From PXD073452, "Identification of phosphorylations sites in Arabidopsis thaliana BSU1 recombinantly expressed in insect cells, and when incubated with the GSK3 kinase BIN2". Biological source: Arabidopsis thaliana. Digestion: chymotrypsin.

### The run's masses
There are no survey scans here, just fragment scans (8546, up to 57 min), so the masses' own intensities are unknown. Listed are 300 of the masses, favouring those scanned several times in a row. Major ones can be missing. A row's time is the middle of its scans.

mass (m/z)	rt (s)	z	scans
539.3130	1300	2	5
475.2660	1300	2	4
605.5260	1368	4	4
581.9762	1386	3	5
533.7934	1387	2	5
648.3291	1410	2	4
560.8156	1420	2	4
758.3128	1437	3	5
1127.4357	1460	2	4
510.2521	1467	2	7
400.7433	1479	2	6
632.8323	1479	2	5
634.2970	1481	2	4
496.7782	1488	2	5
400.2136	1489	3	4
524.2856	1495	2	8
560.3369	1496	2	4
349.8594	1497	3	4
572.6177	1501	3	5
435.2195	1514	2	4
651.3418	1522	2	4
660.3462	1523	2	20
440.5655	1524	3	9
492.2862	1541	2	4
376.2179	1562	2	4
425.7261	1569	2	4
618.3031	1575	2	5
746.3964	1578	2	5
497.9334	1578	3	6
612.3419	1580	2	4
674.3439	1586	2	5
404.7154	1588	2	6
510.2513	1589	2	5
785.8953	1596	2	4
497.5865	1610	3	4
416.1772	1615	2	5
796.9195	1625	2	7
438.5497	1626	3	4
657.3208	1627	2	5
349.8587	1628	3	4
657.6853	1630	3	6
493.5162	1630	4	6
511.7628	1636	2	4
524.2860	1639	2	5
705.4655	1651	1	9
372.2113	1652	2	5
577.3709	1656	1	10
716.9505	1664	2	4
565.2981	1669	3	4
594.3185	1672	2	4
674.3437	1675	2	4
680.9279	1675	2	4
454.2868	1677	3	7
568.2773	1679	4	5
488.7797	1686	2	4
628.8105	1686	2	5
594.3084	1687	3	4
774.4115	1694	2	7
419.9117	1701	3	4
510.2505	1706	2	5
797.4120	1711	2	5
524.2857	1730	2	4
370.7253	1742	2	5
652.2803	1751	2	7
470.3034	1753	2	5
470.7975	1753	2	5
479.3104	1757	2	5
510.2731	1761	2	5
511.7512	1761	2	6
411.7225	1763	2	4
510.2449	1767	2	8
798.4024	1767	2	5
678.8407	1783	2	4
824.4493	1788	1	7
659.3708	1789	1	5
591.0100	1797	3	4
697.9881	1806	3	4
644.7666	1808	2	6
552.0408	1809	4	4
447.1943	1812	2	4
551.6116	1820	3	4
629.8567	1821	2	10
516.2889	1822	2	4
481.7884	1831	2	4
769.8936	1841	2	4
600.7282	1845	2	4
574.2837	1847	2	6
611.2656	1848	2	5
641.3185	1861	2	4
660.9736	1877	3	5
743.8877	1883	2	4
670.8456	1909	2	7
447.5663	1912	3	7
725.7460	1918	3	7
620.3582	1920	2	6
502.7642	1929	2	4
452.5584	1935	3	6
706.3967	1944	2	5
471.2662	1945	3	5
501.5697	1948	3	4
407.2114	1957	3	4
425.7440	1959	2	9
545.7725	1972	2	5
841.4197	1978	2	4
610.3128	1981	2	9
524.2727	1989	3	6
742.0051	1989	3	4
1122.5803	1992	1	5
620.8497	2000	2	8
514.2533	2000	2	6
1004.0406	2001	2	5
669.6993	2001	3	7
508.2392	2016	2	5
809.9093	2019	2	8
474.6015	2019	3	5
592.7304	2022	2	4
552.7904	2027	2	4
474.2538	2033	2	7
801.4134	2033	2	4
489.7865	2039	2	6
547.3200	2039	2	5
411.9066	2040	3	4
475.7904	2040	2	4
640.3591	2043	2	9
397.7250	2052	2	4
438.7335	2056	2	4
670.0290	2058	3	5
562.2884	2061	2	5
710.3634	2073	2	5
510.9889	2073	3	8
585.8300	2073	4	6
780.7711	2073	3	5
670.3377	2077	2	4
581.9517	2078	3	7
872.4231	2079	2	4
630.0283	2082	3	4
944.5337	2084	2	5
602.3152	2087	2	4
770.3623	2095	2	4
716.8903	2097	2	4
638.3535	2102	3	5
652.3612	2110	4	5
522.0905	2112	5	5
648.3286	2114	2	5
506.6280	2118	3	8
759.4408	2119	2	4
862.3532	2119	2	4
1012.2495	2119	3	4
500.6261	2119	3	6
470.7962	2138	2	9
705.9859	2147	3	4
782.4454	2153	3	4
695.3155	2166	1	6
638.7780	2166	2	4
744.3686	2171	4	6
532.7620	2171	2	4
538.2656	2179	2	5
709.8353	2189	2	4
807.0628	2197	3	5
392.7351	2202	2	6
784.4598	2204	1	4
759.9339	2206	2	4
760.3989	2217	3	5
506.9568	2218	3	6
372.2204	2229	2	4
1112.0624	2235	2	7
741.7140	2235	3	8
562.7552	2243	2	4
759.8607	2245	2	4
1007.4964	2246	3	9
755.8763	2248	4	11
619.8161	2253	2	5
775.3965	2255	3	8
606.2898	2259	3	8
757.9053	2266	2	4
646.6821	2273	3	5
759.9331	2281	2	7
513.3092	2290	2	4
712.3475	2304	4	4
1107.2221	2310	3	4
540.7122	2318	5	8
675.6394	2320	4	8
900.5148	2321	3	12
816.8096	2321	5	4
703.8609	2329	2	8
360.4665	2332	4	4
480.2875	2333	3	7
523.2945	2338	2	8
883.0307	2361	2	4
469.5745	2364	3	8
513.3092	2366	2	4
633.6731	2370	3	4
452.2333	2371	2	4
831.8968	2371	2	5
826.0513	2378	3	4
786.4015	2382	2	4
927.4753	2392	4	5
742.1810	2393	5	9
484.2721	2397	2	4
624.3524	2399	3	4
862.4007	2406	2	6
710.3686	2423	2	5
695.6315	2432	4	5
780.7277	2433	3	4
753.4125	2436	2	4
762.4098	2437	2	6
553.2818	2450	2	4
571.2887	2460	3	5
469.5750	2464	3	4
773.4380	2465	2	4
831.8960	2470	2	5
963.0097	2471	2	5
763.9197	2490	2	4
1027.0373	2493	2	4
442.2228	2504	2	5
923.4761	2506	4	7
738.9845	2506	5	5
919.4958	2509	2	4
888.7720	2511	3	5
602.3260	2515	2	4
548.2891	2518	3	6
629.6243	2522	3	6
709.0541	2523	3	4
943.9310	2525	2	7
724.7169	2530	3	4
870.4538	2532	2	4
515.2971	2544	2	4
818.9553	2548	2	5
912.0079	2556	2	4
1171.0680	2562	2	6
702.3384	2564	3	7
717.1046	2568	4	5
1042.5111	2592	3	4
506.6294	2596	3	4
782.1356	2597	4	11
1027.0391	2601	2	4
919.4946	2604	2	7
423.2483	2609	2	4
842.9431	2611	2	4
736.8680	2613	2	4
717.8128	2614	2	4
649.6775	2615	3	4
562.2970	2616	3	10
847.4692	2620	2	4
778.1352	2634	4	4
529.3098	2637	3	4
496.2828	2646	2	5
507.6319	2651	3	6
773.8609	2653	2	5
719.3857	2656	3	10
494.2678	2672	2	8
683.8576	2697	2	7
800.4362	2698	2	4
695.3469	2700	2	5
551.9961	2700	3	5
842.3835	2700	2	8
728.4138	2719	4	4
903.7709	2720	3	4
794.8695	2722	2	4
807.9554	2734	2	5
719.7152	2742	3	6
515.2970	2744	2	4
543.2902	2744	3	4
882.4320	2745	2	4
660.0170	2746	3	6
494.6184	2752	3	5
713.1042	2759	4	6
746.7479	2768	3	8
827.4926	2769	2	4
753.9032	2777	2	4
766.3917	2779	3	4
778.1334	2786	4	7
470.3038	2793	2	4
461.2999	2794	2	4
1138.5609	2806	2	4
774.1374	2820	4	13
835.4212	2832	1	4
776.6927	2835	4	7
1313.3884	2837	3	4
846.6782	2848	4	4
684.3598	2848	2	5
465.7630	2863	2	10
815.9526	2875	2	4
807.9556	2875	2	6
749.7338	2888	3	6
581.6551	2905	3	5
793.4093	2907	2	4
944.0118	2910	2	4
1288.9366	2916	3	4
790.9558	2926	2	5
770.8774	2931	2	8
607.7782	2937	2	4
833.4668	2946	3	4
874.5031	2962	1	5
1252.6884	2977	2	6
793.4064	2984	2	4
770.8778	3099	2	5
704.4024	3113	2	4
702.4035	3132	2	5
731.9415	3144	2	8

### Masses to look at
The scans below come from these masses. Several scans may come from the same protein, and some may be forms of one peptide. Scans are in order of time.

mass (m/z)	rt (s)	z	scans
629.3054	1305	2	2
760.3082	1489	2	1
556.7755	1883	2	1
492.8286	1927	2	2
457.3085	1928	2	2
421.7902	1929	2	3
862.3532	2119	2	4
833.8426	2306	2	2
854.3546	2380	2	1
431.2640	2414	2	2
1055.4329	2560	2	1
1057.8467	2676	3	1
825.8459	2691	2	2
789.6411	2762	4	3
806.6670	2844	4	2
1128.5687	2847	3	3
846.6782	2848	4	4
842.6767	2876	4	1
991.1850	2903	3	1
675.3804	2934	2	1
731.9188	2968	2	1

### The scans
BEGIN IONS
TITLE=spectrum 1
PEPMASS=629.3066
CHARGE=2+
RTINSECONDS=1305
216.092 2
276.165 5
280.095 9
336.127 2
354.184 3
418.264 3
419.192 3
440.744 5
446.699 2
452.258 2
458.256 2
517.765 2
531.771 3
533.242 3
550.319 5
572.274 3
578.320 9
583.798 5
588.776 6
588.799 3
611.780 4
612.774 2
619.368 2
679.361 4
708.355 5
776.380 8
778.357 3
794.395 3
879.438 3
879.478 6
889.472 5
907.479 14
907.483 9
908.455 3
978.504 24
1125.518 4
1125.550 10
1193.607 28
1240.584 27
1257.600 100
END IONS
Plausible peptides:
1. IRGNHESLAM(+15.99)N - 99%
Peaks accounted for: y2 = 280.095; b6++ = 354.184; y5-H2O = 533.242; b5 = 578.320; b7-H2O = 776.380; b7 = 794.395; a8 = 879.478; b8-H2O = 889.472; b8 = 907.479; b10 = 1125.550; prec = 1257.600

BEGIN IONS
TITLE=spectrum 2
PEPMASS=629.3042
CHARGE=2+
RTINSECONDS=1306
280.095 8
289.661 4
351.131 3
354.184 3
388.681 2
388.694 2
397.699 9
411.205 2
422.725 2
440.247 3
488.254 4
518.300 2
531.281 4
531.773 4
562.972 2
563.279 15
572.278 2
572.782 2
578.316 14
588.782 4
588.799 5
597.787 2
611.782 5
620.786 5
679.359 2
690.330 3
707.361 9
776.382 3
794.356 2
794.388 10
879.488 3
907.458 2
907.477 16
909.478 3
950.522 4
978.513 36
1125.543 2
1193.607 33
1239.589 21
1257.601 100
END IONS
Same precursor as scan 1 and at about the same time. The peaks in common include that scan's b5, b6++, b7, b8, b10 and y2.
Plausible peptides:
1. IRGNHESLAM(+15.99)N - 99%
Peaks accounted for: y2 = 280.095; b5++ = 289.661; y3 = 351.131; b6++ = 354.184; b7-H2O++ = 388.694; b7++ = 397.699; b10++ = 563.279; b5 = 578.316; prec-NH3++ = 620.786; a6 = 679.359; b6-NH3 = 690.330; b6 = 707.361; b7-H2O = 776.382; b7 = 794.388; b8 = 907.477; a9 = 950.522; b9 = 978.513; b10 = 1125.543; prec = 1257.601

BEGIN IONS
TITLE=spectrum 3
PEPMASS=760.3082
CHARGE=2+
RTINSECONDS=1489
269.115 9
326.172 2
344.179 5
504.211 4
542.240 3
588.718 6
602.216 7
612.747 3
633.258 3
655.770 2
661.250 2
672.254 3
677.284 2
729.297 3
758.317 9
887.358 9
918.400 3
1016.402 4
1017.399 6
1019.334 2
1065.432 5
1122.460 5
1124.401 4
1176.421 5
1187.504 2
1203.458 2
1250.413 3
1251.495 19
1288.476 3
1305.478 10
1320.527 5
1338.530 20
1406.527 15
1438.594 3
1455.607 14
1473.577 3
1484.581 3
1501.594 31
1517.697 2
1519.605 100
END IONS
Plausible peptides:
1. LTEC(+57.02)EERM(+15.99)GESY - 99%
Peaks accounted for: y2 = 269.115; b3-H2O = 326.172; b3 = 344.179; b4 = 504.211; y9++ = 588.718; y5 = 602.216; b5 = 633.258; b11-NH3++ = 661.250; y6 = 758.317; y7 = 887.358; b7 = 918.400; y8 = 1016.402; b8 = 1065.432; b9 = 1122.460; y9 = 1176.421; b10-CH4SO = 1187.504; b10 = 1251.495; y10 = 1305.478; b11-H2O = 1320.527; b11 = 1338.530; y11 = 1406.527; prec = 1519.605

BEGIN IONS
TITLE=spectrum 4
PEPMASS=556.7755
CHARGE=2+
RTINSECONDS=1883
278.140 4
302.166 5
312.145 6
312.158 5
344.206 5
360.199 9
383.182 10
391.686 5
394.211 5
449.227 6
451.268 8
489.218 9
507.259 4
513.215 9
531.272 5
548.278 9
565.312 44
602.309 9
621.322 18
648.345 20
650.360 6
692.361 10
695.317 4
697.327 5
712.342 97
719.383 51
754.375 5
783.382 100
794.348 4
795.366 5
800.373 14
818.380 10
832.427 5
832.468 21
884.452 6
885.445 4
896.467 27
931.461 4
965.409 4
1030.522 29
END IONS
Plausible peptides:
1. ESLAM(+15.99)NRIY - 99%
Peaks accounted for: a3 = 302.166; b3-H2O = 312.158; y3 = 451.268; internal M(+15.99)NRI = 531.272; y4-NH3 = 548.278; y4 = 565.312; y5-CH4SO = 648.345; y5-NH3 = 695.317; y5 = 712.342; y6-CH4SO = 719.383; y6 = 783.382; b7-H2O = 800.373; b7 = 818.380; y7-CH4SO = 832.468; y7 = 896.467; b8 = 931.461

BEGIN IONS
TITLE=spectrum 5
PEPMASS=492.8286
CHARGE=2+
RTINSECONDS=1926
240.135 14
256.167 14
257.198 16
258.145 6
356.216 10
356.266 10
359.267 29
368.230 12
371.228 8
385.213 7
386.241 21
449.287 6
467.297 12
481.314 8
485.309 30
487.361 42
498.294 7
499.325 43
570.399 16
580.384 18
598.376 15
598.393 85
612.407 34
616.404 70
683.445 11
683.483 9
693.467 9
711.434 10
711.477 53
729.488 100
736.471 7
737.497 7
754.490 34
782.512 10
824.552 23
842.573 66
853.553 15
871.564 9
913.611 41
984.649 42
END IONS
Plausible peptides:
1. AALLEKKVL - 99%
Peaks accounted for: internal EK-H2O = 240.135; b3 = 256.167; internal KK = 257.198; internal EK = 258.145; internal KKV = 356.266; y3 = 359.267; internal EKK-H2O = 368.230; internal LEK = 371.228; internal EKK = 386.241; internal EKKV = 485.309; y4 = 487.361; b5 = 498.294; internal LEKK = 499.325; y5-H2O = 598.393; y5 = 616.404; y6-H2O = 711.477; y6 = 729.488; b7-H2O = 736.471; b7 = 754.490; y7 = 842.573; b8 = 853.553; y8 = 913.611; prec = 984.649

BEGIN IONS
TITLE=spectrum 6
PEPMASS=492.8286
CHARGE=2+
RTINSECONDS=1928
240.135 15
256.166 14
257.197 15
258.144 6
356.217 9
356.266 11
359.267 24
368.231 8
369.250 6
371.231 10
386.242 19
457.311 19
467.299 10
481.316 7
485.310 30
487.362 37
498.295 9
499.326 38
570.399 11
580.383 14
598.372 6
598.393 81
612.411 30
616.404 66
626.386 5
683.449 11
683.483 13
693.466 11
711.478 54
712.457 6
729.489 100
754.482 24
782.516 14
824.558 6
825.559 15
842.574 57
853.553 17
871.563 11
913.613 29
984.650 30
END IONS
The same precursor as scan 5 and at about the same time. The peaks in common include scan 5's b7, b8, y3, y4, y5, y6, y7 and y8.
Plausible peptides:
1. AALLEKKVL - 99%
Peaks accounted for: internal EK-H2O = 240.135; b3 = 256.166; internal KK = 257.197; internal EK = 258.144; internal LLE = 356.217; internal KKV = 356.266; y3 = 359.267; internal EKK-H2O = 368.231; b4 = 369.250; internal LEK = 371.231; internal EKK = 386.242; y8++ = 457.311; internal EKKV = 485.310; y4 = 487.362; b5 = 498.295; internal LEKK = 499.326; y5-H2O = 598.393; y5 = 616.404; b6 = 626.386; y6-H2O = 711.478; y6-NH3 = 712.457; y6 = 729.489; b7 = 754.482; y7-H2O = 824.558; a8 = 825.559; y7 = 842.574; b8 = 853.553; y8 = 913.613; prec = 984.650

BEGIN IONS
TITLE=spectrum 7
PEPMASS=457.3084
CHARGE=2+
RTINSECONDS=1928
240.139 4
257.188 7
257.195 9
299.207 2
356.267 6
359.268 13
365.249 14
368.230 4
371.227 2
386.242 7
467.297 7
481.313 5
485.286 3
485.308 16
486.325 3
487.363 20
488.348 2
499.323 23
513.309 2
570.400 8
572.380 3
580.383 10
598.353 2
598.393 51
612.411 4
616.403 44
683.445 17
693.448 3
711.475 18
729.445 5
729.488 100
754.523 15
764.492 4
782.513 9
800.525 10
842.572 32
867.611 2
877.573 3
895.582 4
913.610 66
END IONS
Compared with scan 5, this peptide measures about 71.04 Da lighter. Recurring here: scan 5's y3, y4, y5, y6 and y7. Moved by the same mass: that scan's b7 to 683.445 (b6 here), b8 to 782.513 (b7 here).
Plausible peptides:
1. ALLEKKVL - 99%
Peaks accounted for: internal KK = 257.195; internal KKV = 356.267; y3 = 359.268; y6++ = 365.249; internal EKK-H2O = 368.230; internal LEK = 371.227; internal EKK = 386.242; internal EKKV = 485.308; y4 = 487.363; internal LEKK = 499.323; y5-H2O = 598.393; y5 = 616.403; b6 = 683.445; y6-H2O = 711.475; y6 = 729.488; a7 = 754.523; b7 = 782.513; y7 = 842.572; prec = 913.610

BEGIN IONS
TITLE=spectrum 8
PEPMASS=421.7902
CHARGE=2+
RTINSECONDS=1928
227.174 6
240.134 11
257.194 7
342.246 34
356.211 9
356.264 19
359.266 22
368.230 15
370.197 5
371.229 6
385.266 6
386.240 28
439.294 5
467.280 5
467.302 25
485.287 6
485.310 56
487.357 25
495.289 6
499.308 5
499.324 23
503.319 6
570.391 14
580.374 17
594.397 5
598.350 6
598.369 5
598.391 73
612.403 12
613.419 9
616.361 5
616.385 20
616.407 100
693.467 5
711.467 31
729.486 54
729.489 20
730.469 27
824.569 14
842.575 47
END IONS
Relative to scan 7, the neutral mass is about 71.04 Da lighter. Shared peaks include scan 7's y3, y4, y5 and y6. Shifted by that mass: that scan's b6 to 612.403 (b5 here), b7 to 711.467 (b6 here).
Plausible peptides:
1. LLEKKVL - 99%
Peaks accounted for: b2 = 227.174; internal KK = 257.194; b3 = 356.211; internal KKV = 356.264; y3 = 359.266; internal LEK = 371.229; internal EKK = 386.240; b4-NH3 = 467.280; y4 = 487.357; internal LEKK = 499.324; b5-H2O = 594.397; y5-H2O = 598.391; b5 = 612.403; y5 = 616.407; b6-H2O = 693.467; b6 = 711.467; y6 = 729.486

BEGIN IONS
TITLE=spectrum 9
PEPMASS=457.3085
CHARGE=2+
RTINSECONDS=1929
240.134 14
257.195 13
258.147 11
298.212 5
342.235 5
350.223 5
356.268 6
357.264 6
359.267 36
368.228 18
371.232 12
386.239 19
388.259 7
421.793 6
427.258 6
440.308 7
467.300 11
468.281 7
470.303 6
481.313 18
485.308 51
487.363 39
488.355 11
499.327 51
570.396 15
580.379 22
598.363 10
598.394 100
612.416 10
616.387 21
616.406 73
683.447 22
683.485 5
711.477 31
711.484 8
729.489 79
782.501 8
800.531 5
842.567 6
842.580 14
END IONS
The same precursor as scan 7 and at about the same time. Recurring here: that scan's b6, y3, y4, y5, y6 and y7.
Plausible peptides:
1. ALLEKKVL - 99%
Peaks accounted for: internal EK-H2O = 240.134; internal EK = 258.147; b3 = 298.212; y3-NH3 = 342.235; internal KKV = 356.268; y3 = 359.267; internal EKK-H2O = 368.228; internal LEK = 371.232; internal EKK = 386.239; y7++ = 421.793; b4 = 427.258; internal EKKV = 485.308; y4 = 487.363; internal LEKK = 499.327; y5-H2O = 598.394; y5 = 616.406; b6 = 683.447; y6-H2O = 711.477; y6 = 729.489; y7 = 842.567

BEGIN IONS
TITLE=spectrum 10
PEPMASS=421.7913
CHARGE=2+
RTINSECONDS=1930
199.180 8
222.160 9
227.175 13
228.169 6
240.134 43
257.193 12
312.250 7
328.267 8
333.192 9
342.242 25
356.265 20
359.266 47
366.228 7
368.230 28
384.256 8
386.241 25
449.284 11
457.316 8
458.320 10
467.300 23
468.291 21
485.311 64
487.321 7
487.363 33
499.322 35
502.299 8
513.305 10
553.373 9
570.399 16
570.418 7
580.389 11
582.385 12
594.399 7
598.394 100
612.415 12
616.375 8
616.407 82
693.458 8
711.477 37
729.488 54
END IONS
The same precursor as scan 8 and at about the same time. The peaks in common include scan 8's b2, b5, b6, y3, y4, y5 and y6.
Plausible peptides:
1. LLEKKVL - 99%
Peaks accounted for: a2 = 199.180; b2 = 227.175; y3-NH3 = 342.242; internal KKV = 356.265; y3 = 359.266; internal EKK-H2O = 368.230; internal EKK = 386.241; internal EKKV = 485.311; y4 = 487.363; internal LEKK = 499.322; b5-H2O = 594.399; y5-H2O = 598.394; b5 = 612.415; y5 = 616.407; b6-H2O = 693.458; b6 = 711.477; y6 = 729.488

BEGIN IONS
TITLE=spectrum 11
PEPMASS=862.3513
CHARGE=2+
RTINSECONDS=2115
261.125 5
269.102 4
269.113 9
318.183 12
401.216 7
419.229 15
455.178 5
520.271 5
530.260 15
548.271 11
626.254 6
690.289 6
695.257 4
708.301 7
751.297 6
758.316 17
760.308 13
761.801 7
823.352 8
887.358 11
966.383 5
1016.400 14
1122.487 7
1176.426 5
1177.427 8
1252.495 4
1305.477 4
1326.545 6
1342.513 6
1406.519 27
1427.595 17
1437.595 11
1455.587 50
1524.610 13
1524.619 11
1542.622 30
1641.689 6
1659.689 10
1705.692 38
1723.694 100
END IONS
Relative to scan 3, the neutral mass is about 204.09 Da heavier. Recurring here: that scan's y2, y6, y7, y8, y9, y10 and y11. Moved by the same mass: scan 3's b3 to 548.271 (b5 here), b4 to 708.301 (b6 here), b7 to 1122.487 (b9 here), b9 to 1326.545 (b11 here), b10 to 1455.587 (b12 here).
Plausible peptides:
1. GFLTEC(+57.02)EERM(+15.99)GESY - 99%
Peaks accounted for: y2 = 269.113; b3 = 318.183; b4-H2O = 401.216; b4 = 419.229; y4 = 455.178; b5-H2O = 530.260; b5 = 548.271; b10-H2O++ = 626.254; b6-H2O = 690.289; y11-NH3++ = 695.257; b6 = 708.301; y12-H2O++ = 751.297; y6 = 758.316; y12++ = 760.308; y7 = 887.358; b8 = 966.383; y8 = 1016.400; b9 = 1122.487; y9 = 1176.426; b10-NH3 = 1252.495; y10 = 1305.477; b11 = 1326.545; y11 = 1406.519; a12 = 1427.595; b12 = 1455.587; b13-H2O = 1524.610; b13 = 1542.622; prec = 1723.694

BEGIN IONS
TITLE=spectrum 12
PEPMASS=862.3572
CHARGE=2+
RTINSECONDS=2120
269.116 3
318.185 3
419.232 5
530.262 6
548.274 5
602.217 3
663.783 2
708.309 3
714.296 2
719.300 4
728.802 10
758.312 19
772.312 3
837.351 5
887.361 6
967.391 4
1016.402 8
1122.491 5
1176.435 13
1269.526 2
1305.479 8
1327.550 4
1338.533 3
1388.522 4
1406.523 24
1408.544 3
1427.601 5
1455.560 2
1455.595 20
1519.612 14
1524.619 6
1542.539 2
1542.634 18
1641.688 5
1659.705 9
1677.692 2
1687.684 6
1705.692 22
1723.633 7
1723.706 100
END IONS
Same precursor as scan 11 and at about the same time. Recurring here: that scan's b13, y2, y6, y7, y8, y9, y10 and y11.
Plausible peptides:
1. GFLTEC(+57.02)EERM(+15.99)GESY - 99%
Peaks accounted for: y2 = 269.116; b3 = 318.185; b4 = 419.232; b5-H2O = 530.262; b5 = 548.274; y5 = 602.217; b11++ = 663.783; b6 = 708.309; b12-H2O++ = 719.300; y6 = 758.312; b7 = 837.351; y7 = 887.361; y8 = 1016.402; b9 = 1122.491; y9 = 1176.435; b10 = 1269.526; y10 = 1305.479; y11-H2O = 1388.522; y11 = 1406.523; a12 = 1427.601; b12 = 1455.595; y12 = 1519.612; b13-H2O = 1524.619; b13 = 1542.634; prec = 1723.706

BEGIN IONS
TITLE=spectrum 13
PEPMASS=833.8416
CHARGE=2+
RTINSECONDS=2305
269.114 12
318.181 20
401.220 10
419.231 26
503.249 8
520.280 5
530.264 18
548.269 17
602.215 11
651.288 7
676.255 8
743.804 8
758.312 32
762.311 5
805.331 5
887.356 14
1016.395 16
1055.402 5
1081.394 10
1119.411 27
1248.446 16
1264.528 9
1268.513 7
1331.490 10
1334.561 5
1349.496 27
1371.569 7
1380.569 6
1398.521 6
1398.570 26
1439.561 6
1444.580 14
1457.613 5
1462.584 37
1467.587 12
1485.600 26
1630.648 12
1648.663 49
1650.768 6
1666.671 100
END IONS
Relative to scan 11, the neutral mass is about 57.02 Da lighter. Shared peaks include scan 11's b3, b4, b5, y2, y6, y7 and y8. Shifted by that mass: that scan's b6 to 651.288, b12 to 1398.570, b13 to 1485.600, y9 to 1119.411, y10 to 1248.446.
Plausible peptides:
1. GFLTECEERM(+15.99)GESY - 99%
Peaks accounted for: y2 = 269.114; b3 = 318.181; b4-H2O = 401.220; b4 = 419.231; a5 = 520.280; b5-H2O = 530.264; b5 = 548.269; y5 = 602.215; b6 = 651.288; y6 = 758.312; b7-H2O = 762.311; y13++ = 805.331; y7 = 887.356; y8 = 1016.395; y9 = 1119.411; y10 = 1248.446; y11-H2O = 1331.490; y11 = 1349.496; b12-H2O = 1380.569; b12 = 1398.570; y12-H2O = 1444.580; a13 = 1457.613; y12 = 1462.584; b13-H2O = 1467.587; b13 = 1485.600; prec = 1666.671

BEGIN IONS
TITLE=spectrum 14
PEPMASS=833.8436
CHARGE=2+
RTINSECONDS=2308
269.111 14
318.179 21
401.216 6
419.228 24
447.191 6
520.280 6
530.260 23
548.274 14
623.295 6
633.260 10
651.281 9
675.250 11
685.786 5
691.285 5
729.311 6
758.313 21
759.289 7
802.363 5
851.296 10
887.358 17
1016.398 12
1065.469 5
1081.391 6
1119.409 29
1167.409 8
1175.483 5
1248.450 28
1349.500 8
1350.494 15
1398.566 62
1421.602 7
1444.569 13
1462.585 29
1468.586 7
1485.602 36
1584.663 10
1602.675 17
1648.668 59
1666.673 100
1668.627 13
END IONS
The same precursor as scan 13 and at about the same time. Shared peaks include that scan's y2, y6, y7, y8, y9, y10, y11 and y12.
Plausible peptides:
1. GFLTECEERM(+15.99)GESY - 99%
Peaks accounted for: y2 = 269.111; b3 = 318.179; b4-H2O = 401.216; b4 = 419.228; internal LTEC = 447.191; a5 = 520.280; b5-H2O = 530.260; b5 = 548.274; b6 = 651.281; y11++ = 675.250; y6 = 758.313; y7 = 887.358; y8 = 1016.398; b9 = 1065.469; y9 = 1119.409; y10 = 1248.450; y11 = 1349.500; b12 = 1398.566; b13-CH4SO = 1421.602; y12-H2O = 1444.569; y12 = 1462.585; b13-NH3 = 1468.586; b13 = 1485.602; prec = 1666.673

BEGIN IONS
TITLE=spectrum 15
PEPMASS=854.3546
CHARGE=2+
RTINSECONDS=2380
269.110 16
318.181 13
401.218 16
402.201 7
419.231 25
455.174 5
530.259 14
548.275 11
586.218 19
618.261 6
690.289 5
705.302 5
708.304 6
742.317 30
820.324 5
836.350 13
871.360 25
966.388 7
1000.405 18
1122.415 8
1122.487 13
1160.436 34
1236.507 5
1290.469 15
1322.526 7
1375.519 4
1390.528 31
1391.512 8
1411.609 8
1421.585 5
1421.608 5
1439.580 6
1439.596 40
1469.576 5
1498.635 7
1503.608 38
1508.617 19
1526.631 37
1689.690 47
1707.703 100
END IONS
Relative to scan 11, the neutral mass is about 15.99 Da lighter. Recurring here: scan 11's b3, b4, b5, b6, b8, b9, y2 and y4. Moved by the same mass: scan 11's b12 to 1439.596, b13 to 1526.631, y6 to 742.317, y7 to 871.360, y8 to 1000.405.
Plausible peptides:
1. GFLTEC(+57.02)EERMGESY - 99%
Peaks accounted for: y2 = 269.110; b3 = 318.181; b4-H2O = 401.218; b4 = 419.231; y4 = 455.174; b5-H2O = 530.259; b5 = 548.275; y5 = 586.218; b10-H2O++ = 618.261; b6-H2O = 690.289; b6 = 708.304; y6 = 742.317; y7 = 871.360; b8 = 966.388; y8 = 1000.405; b9 = 1122.487; y9 = 1160.436; b10-NH3 = 1236.507; y11 = 1390.528; b12-H2O = 1421.585; b12 = 1439.596; a13 = 1498.635; y12 = 1503.608; b13-H2O = 1508.617; b13 = 1526.631; prec = 1707.703

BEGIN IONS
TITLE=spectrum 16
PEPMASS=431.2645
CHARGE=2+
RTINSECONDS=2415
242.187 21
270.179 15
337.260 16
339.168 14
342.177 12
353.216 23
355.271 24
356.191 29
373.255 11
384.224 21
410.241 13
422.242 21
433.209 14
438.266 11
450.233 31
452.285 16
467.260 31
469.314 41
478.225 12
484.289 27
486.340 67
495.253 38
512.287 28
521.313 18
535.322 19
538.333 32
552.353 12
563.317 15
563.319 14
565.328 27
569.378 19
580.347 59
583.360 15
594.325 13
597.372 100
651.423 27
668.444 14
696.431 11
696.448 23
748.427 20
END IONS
Plausible peptides:
1. LKINQVF - 99%
Peaks accounted for: b2 = 242.187; b3-H2O = 337.260; internal NQV = 342.177; b3 = 355.271; internal INQ = 356.191; b4-NH3 = 452.285; b4 = 469.314; internal KINQ = 484.289; a5 = 569.378; b5-NH3 = 580.347; b5 = 597.372; a6 = 668.444; b6 = 696.448; y6 = 748.427

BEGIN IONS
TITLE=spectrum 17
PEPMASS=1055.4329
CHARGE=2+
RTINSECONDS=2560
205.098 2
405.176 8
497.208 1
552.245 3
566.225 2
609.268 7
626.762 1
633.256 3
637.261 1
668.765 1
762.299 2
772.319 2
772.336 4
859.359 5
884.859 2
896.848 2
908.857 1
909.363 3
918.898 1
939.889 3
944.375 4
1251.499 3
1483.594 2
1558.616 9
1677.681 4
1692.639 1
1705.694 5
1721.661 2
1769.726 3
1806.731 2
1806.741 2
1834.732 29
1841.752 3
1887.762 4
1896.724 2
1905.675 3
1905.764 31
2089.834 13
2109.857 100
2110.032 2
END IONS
Against scan 3, the neutral mass is about 590.25 Da heavier. Recurring here: scan 3's b5 and b10. Shifted by that mass: that scan's y2 to 859.359 (y7 here).
Plausible peptides:
1. LTEC(+57.02)EERM(+15.99)GESYGFEAW - 99%
Peaks accounted for: y1 = 205.098; y3 = 405.176; internal YGFE = 497.208; y4 = 552.245; y5 = 609.268; b5 = 633.256; b6 = 762.299; y6 = 772.336; y7 = 859.359; b15-H2O++ = 908.857; b15-NH3++ = 909.363; b16-H2O++ = 944.375; b10 = 1251.499; b12-H2O = 1483.594; b13 = 1558.616; a14 = 1677.681; b14 = 1705.694; a15 = 1806.731; b15 = 1834.732; b16-H2O = 1887.762; b16 = 1905.764; prec = 2109.857

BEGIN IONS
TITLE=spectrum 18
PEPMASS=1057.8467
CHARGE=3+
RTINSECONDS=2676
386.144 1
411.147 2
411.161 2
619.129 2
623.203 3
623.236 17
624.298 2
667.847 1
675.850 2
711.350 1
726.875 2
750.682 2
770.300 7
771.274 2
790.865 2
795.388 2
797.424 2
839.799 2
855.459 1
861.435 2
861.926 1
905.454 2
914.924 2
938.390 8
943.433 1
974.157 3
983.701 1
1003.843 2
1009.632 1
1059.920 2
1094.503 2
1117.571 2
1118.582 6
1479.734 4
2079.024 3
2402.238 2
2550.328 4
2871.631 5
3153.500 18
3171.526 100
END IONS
Plausible peptides:
1. C(+57.02)VHGGIGRAVTIEEIENIERPAFPDTGSM(+15.99) - 90%
Peaks accounted for: y4 = 411.161; y6 = 623.236; b6 = 624.298; b13++ = 675.850; y7 = 770.300; b16++ = 861.435; y9 = 938.390; y10 = 1094.503; b20++ = 1117.571; b14 = 1479.734; b22 = 2402.238; prec = 3171.526

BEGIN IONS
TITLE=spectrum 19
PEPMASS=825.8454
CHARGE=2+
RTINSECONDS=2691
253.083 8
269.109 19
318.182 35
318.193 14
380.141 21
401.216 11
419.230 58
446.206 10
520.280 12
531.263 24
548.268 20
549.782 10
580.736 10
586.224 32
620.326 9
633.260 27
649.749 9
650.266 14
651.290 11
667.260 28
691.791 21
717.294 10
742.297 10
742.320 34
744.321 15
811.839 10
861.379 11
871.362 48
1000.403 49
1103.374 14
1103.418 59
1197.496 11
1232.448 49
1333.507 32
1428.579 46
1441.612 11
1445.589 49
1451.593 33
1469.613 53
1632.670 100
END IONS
Against scan 15, this peptide measures about 57.02 Da lighter. Recurring here: that scan's b3, b4, b5, y2, y5, y6, y7 and y8. Shifted by that mass: scan 15's b6 to 651.290, b13 to 1469.613, y9 to 1103.418, y11 to 1333.507.
Plausible peptides:
1. GFLTECEERMGESY - 99%
Peaks accounted for: y2 = 269.109; b3 = 318.182; y3-H2O = 380.141; b4-H2O = 401.216; b4 = 419.230; a5 = 520.280; b5 = 548.268; y5 = 586.224; b6-H2O = 633.260; b6 = 651.290; y11++ = 667.260; b12++ = 691.791; y6 = 742.320; y7 = 871.362; y8 = 1000.403; y9 = 1103.418; y10 = 1232.448; y11 = 1333.507; y12-H2O = 1428.579; a13 = 1441.612; b13-H2O = 1451.593; b13 = 1469.613

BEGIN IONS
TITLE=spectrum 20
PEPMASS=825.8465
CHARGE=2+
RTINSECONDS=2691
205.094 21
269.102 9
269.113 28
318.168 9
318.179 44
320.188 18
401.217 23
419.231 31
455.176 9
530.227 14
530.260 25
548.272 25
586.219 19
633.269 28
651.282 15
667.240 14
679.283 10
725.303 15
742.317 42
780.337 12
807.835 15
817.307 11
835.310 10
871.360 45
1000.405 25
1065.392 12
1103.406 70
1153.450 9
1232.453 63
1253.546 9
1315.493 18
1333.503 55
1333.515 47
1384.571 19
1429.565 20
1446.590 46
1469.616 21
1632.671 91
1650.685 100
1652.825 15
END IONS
The same precursor as scan 19 and at about the same time. Shared peaks include that scan's y2, y5, y6, y7, y8, y9, y10 and y11.
Plausible peptides:
1. GFLTECEERMGESY - 99%
Peaks accounted for: b2 = 205.094; y2 = 269.113; b3 = 318.179; b4-H2O = 401.217; b4 = 419.231; y4 = 455.176; b5-H2O = 530.260; b5 = 548.272; y5 = 586.219; b6-H2O = 633.269; b6 = 651.282; y6-NH3 = 725.303; y6 = 742.317; b7 = 780.337; y7 = 871.360; y8 = 1000.405; y9 = 1103.406; y10 = 1232.453; b11 = 1253.546; y11-H2O = 1315.493; y11 = 1333.503; y12-NH3 = 1429.565; y12 = 1446.590; b13 = 1469.616; prec = 1650.685

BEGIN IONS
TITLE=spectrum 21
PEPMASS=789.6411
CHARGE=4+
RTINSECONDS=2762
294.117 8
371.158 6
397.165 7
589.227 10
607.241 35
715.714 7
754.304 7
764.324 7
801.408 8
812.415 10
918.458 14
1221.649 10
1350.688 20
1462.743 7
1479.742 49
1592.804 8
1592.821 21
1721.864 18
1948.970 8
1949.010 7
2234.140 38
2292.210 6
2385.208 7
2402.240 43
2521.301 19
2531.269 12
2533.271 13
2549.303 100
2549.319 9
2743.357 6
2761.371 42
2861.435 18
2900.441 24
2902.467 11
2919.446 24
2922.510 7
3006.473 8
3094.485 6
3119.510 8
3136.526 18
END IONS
Relative to scan 18, this peptide measures about 15.98 Da lighter. The peaks in common include scan 18's b14 and b22. Moved by the same mass: scan 18's y6 to 607.241, y7 to 754.304.
Plausible peptides:
1. C(+57.02)VHGGIGRAVTIEEIENIERPAFPDTGSM - 99%
Peaks accounted for: y3 = 294.117; internal PDTG = 371.158; b3 = 397.165; y6-H2O = 589.227; y6 = 607.241; y7 = 754.304; b22+++ = 801.408; b17++ = 918.458; b12 = 1221.649; b13 = 1350.688; b14 = 1479.742; b15 = 1592.821; b16 = 1721.864; b18 = 1949.010; b20 = 2234.140; b22-NH3 = 2385.208; b22 = 2402.240; a23 = 2521.301; b23-H2O = 2531.269; b23 = 2549.303; b25-H2O = 2743.357; b25 = 2761.371; b27 = 2919.446; b28 = 3006.473

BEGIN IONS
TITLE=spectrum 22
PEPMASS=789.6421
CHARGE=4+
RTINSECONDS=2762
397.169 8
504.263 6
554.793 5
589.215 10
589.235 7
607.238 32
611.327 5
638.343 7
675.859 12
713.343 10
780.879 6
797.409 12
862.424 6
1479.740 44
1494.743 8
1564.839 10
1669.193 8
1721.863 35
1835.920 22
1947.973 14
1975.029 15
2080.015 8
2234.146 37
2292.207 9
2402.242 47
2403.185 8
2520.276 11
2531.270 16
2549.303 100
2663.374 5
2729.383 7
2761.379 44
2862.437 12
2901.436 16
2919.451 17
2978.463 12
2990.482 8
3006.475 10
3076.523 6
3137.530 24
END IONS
Same precursor as scan 21 and at about the same time. Recurring here: that scan's b16, b20, b22, b23, b25, b27, b28 and y6.
Plausible peptides:
1. C(+57.02)VHGGIGRAVTIEEIENIERPAFPDTGSM - 99%
Peaks accounted for: b3 = 397.169; b10++ = 504.263; b11++ = 554.793; y6-H2O = 589.235; y6 = 607.238; b12++ = 611.327; b13++ = 675.859; b14 = 1479.740; b28-H2O++ = 1494.743; b16 = 1721.863; b17 = 1835.920; b20 = 2234.146; b22 = 2402.242; b23-H2O = 2531.270; b23 = 2549.303; b25 = 2761.379; b26 = 2862.437; b27-H2O = 2901.436; b27 = 2919.451; y28-NH3 = 2978.463; b28 = 3006.475

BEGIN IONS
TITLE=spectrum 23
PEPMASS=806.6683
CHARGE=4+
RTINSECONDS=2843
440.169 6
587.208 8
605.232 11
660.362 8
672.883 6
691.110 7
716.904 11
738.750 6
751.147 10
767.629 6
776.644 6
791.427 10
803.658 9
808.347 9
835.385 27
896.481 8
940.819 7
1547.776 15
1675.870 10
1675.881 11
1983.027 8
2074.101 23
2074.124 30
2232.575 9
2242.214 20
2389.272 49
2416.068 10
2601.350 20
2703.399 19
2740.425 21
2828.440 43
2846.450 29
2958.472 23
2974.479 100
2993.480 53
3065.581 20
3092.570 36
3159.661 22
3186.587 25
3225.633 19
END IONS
Plausible peptides:
1. VHGGIGRAVTIEEIENIERPAFPDTGSM(+15.99)VL - 90%
Peaks accounted for: b13++ = 660.362; b14++ = 716.904; y8 = 835.385; b16 = 1675.881; b19 = 2074.101; b21 = 2242.214; b22 = 2389.272; b24 = 2601.350; y24 = 2703.399; b27-H2O = 2828.440; b27 = 2846.450; b28 = 2993.480; b29 = 3092.570

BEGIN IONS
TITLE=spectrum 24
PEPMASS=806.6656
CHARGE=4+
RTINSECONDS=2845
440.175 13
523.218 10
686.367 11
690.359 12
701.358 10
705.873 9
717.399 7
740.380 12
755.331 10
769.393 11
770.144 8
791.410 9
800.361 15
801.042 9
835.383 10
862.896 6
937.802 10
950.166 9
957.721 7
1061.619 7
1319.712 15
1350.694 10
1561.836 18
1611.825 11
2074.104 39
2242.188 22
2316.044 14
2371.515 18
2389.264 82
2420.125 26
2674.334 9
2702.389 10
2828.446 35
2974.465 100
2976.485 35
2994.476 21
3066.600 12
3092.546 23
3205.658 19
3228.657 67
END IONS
The same precursor as scan 23 and at about the same time. The peaks in common include scan 23's b19, b21, b22, b29 and y8.
Plausible peptides:
1. VHGGIGRAVTIEEIENIERPAFPDTGSM(+15.99)VL - 90%
Peaks accounted for: y8 = 835.383; b11 = 1061.619; b13 = 1319.712; b15 = 1561.836; b19 = 2074.104; b21 = 2242.188; b22 = 2389.264; b25 = 2702.389; b27-H2O = 2828.446; b29 = 3092.546

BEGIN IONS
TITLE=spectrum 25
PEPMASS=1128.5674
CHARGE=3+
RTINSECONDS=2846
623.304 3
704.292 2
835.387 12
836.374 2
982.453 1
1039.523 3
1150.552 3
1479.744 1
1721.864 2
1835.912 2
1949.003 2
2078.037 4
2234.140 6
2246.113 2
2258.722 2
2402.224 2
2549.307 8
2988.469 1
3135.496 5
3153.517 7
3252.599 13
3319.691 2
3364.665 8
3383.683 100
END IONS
Relative to scan 23, the neutral mass is about 160.04 Da heavier. Shared peaks include scan 23's y8. Shifted by that mass: scan 23's b16 to 1835.912 (b17 here), b19 to 2234.140 (b20 here), b21 to 2402.224 (b22 here), b22 to 2549.307 (b23 here), b28 to 3153.517 (b29 here).
Plausible peptides:
1. C(+57.02)VHGGIGRAVTIEEIENIERPAFPDTGSM(+15.99)VL - 90%
Peaks accounted for: y6 = 623.304; y8 = 835.387; y9 = 982.453; b19++ = 1039.523; y11 = 1150.552; b14 = 1479.744; b16 = 1721.864; b17 = 1835.912; b18 = 1949.003; b19 = 2078.037; b20 = 2234.140; b22 = 2402.224; b23 = 2549.307; b28-H2O = 2988.469; b29-H2O = 3135.496; b29 = 3153.517; b30 = 3252.599; prec = 3383.683

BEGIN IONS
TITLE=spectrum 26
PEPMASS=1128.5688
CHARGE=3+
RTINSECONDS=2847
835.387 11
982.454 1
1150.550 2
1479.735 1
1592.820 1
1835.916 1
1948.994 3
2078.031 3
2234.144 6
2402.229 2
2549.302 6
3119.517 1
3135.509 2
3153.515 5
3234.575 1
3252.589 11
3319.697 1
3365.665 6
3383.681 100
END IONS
The same precursor as scan 25 and at about the same time. The peaks in common include scan 25's b20, b22, b23, b29, b30, y8, y9 and y11.
Plausible peptides:
1. C(+57.02)VHGGIGRAVTIEEIENIERPAFPDTGSM(+15.99)VL - 90%
Peaks accounted for: y8 = 835.387; y9 = 982.454; y11 = 1150.550; b14 = 1479.735; b15 = 1592.820; b17 = 1835.916; b18 = 1948.994; b19 = 2078.031; b20 = 2234.144; b22 = 2402.229; b23 = 2549.302; b29-H2O = 3135.509; b29 = 3153.515; b30-H2O = 3234.575; b30 = 3252.589; prec = 3383.681

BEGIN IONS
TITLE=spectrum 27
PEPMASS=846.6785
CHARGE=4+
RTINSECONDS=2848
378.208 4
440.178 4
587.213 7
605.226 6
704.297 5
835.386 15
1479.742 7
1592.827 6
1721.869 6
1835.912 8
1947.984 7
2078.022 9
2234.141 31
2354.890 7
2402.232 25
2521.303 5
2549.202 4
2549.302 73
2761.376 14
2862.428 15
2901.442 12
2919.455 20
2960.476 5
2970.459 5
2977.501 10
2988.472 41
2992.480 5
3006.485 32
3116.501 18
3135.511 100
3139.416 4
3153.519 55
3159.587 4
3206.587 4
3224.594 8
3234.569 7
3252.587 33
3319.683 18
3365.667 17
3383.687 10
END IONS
Same neutral mass as scan 26, in a different charge state and at about the same time. The peaks in common include that scan's b17, b19, b20, b22, b23, b29, b30 and y8.
Plausible peptides:
1. C(+57.02)VHGGIGRAVTIEEIENIERPAFPDTGSM(+15.99)VL - 90%
Peaks accounted for: y3 = 378.208; internal PDTGSM(+15.99) = 605.226; y8 = 835.386; b14 = 1479.742; b15 = 1592.827; b16 = 1721.869; b17 = 1835.912; b19 = 2078.022; b20 = 2234.141; b22 = 2402.232; a23 = 2521.303; b23 = 2549.302; b25 = 2761.376; b26 = 2862.428; b27-H2O = 2901.442; b27 = 2919.455; b28-H2O = 2988.472; b28 = 3006.485; b29-H2O = 3135.511; b29 = 3153.519; a30 = 3224.594; b30-H2O = 3234.569; b30 = 3252.587; prec = 3383.687

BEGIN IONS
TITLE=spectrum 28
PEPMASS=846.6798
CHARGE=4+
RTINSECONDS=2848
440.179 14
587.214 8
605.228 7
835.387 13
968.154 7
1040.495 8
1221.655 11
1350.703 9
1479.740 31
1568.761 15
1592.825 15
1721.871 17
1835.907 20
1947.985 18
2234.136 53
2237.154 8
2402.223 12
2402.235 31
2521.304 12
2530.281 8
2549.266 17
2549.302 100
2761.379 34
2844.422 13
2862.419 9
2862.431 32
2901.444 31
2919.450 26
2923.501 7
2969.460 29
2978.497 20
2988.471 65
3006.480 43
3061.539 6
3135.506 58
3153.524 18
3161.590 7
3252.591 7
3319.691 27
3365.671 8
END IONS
Same precursor as scan 27 and at about the same time. Recurring here: that scan's b23, b25, b26, b27, b28, b29, b30 and y8.
Plausible peptides:
1. C(+57.02)VHGGIGRAVTIEEIENIERPAFPDTGSM(+15.99)VL - 98%
Peaks accounted for: internal PDTGSM(+15.99) = 605.228; y8 = 835.387; b12 = 1221.655; b13 = 1350.703; b14 = 1479.740; b29-NH3++ = 1568.761; b15 = 1592.825; b16 = 1721.871; b17 = 1835.907; b20 = 2234.136; b22 = 2402.223; a23 = 2521.304; b23 = 2549.302; b25 = 2761.379; b26-H2O = 2844.422; b26 = 2862.419; b27-H2O = 2901.444; b27 = 2919.450; a28 = 2978.497; b28-H2O = 2988.471; b28 = 3006.480; b29-H2O = 3135.506; b29 = 3153.524; b30 = 3252.591

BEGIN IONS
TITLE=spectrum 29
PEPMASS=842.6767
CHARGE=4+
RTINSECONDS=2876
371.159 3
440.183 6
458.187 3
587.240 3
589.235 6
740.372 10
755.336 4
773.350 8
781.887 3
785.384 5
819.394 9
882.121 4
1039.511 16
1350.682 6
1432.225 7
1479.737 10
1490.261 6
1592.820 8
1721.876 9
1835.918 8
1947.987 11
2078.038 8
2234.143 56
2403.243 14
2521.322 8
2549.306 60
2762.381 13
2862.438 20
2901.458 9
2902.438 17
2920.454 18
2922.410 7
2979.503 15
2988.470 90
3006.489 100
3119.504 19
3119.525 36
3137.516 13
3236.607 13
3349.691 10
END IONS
Against scan 25, the neutral mass is about 16.00 Da lighter. Shared peaks include that scan's b14, b16, b17, b19, b19++, b20 and b23. Moved by the same mass: scan 25's b29 to 3137.516, b30 to 3236.607, y8 to 819.394.
Plausible peptides:
1. C(+57.02)VHGGIGRAVTIEEIENIERPAFPDTGSMVL - 90%
Peaks accounted for: internal PDTG = 371.159; internal PDTGS = 458.187; b14++ = 740.372; y8 = 819.394; b19++ = 1039.511; b13 = 1350.682; b14 = 1479.737; b15 = 1592.820; b16 = 1721.876; b17 = 1835.918; b19 = 2078.038; b20 = 2234.143; b23 = 2549.306; b26 = 2862.438; b27-H2O = 2901.458; b27-NH3 = 2902.438; b28-H2O = 2988.470; b28 = 3006.489; b29-H2O = 3119.504; b29 = 3137.516; b30 = 3236.607

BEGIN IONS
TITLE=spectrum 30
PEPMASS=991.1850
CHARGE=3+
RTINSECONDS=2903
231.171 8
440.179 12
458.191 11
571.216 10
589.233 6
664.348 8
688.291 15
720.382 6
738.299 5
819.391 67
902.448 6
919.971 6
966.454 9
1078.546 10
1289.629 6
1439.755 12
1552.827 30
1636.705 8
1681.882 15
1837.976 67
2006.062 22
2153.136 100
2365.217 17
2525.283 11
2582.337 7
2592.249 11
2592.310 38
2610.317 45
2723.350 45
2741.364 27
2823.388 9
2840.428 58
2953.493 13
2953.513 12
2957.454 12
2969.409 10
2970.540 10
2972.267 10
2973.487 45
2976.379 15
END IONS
Relative to scan 29, the neutral mass is about 396.14 Da lighter. Recurring here: that scan's y8. Moved by the same mass: that scan's b17 to 1439.755 (b14 here), b19 to 1681.882 (b16 here), b20 to 1837.976 (b17 here), b23 to 2153.136 (b20 here), b28 to 2610.317 (b25 here).
Plausible peptides:
1. GGIGRAVTIEEIENIERPAFPDTGSMVL - 90%
Peaks accounted for: y2 = 231.171; internal PDTGS = 458.191; internal PDTGSM = 589.233; b14++ = 720.382; y8 = 819.391; y9 = 966.454; b14 = 1439.755; b15 = 1552.827; b16 = 1681.882; b17 = 1837.976; b19 = 2006.062; b20 = 2153.136; b22 = 2365.217; a25 = 2582.337; b25-H2O = 2592.310; b25 = 2610.317; b26-H2O = 2723.350; b26 = 2741.364; b27-NH3 = 2823.388; b27 = 2840.428

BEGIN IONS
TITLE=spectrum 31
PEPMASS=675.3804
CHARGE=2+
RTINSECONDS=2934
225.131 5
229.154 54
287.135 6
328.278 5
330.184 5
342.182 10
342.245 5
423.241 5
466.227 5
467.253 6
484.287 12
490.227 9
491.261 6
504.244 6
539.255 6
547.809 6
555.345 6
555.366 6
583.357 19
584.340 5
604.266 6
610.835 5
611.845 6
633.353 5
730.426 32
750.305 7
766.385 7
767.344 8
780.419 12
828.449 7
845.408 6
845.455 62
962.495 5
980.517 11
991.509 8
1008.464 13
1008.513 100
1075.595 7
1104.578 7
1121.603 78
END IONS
Plausible peptides:
1. KINQVFDYLPL - 99%
Peaks accounted for: y2 = 229.154; y3 = 342.245; b4 = 484.287; internal QVFD = 490.227; a5 = 555.366; b5 = 583.357; b6 = 730.426; b7 = 845.455; a8 = 980.517; b8 = 1008.513; b9-NH3 = 1104.578; b9 = 1121.603

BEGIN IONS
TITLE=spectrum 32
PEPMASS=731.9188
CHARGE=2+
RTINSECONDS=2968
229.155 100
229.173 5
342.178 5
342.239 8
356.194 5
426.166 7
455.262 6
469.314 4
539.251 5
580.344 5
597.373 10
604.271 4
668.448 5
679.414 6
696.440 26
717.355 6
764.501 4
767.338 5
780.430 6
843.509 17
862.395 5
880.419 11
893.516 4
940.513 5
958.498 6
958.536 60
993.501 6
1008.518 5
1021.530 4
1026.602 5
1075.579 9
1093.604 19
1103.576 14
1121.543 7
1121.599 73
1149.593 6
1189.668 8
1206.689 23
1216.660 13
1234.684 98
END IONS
Compared with scan 31, the neutral mass is about 113.08 Da heavier. Shared peaks include that scan's y2 and y3. Shifted by that mass: scan 31's b4 to 597.373 (b5 here), b5 to 696.440 (b6 here), b6 to 843.509 (b7 here), b7 to 958.536 (b8 here), b8 to 1121.599 (b9 here).
Plausible peptides:
1. LKINQVFDYLPL - 99%
Peaks accounted for: y2 = 229.155; internal NQV = 342.178; y3 = 342.239; internal INQ = 356.194; internal FDY = 426.166; internal INQV = 455.262; b4 = 469.314; internal FDYL = 539.251; b5-NH3 = 580.344; b5 = 597.373; a6 = 668.448; b6-NH3 = 679.414; b6 = 696.440; b7 = 843.509; b8 = 958.536; a9 = 1093.604; b9 = 1121.599; a10 = 1206.689; b10 = 1234.684

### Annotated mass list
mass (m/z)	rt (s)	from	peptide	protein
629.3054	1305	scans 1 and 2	IRGNHESLAM(+15.99)N	BSU1
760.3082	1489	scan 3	LTEC(+57.02)EERM(+15.99)GESY	BSU1
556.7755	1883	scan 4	ESLAM(+15.99)NRIY	BSU1
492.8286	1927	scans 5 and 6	AALLEKKVL	BSU1
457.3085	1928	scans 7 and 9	ALLEKKVL	BSU1
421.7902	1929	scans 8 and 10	LLEKKVL	BSU1
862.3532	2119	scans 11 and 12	GFLTEC(+57.02)EERM(+15.99)GESY	BSU1
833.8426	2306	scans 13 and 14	GFLTECEERM(+15.99)GESY	BSU1
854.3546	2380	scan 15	GFLTEC(+57.02)EERMGESY	BSU1
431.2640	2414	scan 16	LKINQVF	BSU1
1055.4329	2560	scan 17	LTEC(+57.02)EERM(+15.99)GESYGFEAW	BSU1
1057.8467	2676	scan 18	C(+57.02)VHGGIGRAVTIEEIENIERPAFPDTGSM(+15.99)	BSU1
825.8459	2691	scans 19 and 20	GFLTECEERMGESY	BSU1
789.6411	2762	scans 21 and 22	C(+57.02)VHGGIGRAVTIEEIENIERPAFPDTGSM	BSU1
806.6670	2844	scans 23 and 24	VHGGIGRAVTIEEIENIERPAFPDTGSM(+15.99)VL	BSU1
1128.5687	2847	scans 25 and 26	C(+57.02)VHGGIGRAVTIEEIENIERPAFPDTGSM(+15.99)VL	BSU1
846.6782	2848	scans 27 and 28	C(+57.02)VHGGIGRAVTIEEIENIERPAFPDTGSM(+15.99)VL	BSU1
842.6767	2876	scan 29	C(+57.02)VHGGIGRAVTIEEIENIERPAFPDTGSMVL	BSU1
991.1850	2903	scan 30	GGIGRAVTIEEIENIERPAFPDTGSMVL	BSU1
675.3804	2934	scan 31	KINQVFDYLPL	BSU1
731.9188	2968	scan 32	LKINQVFDYLPL	BSU1

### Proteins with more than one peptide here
- Scans 1, 2, 3, 4, 5, 6, 7, 8, 9, 10, 11, 12, 13, 14, 15, 16, 17, 18, 19, 20, 21, 22, 23, 24, 25, 26, 27, 28, 29, 30, 31 and 32: 15 peptides of Serine/threonine-protein phosphatase BSU1 (BSU1, Q9LR78). These scans cover residues 573-657 of its 793 residues.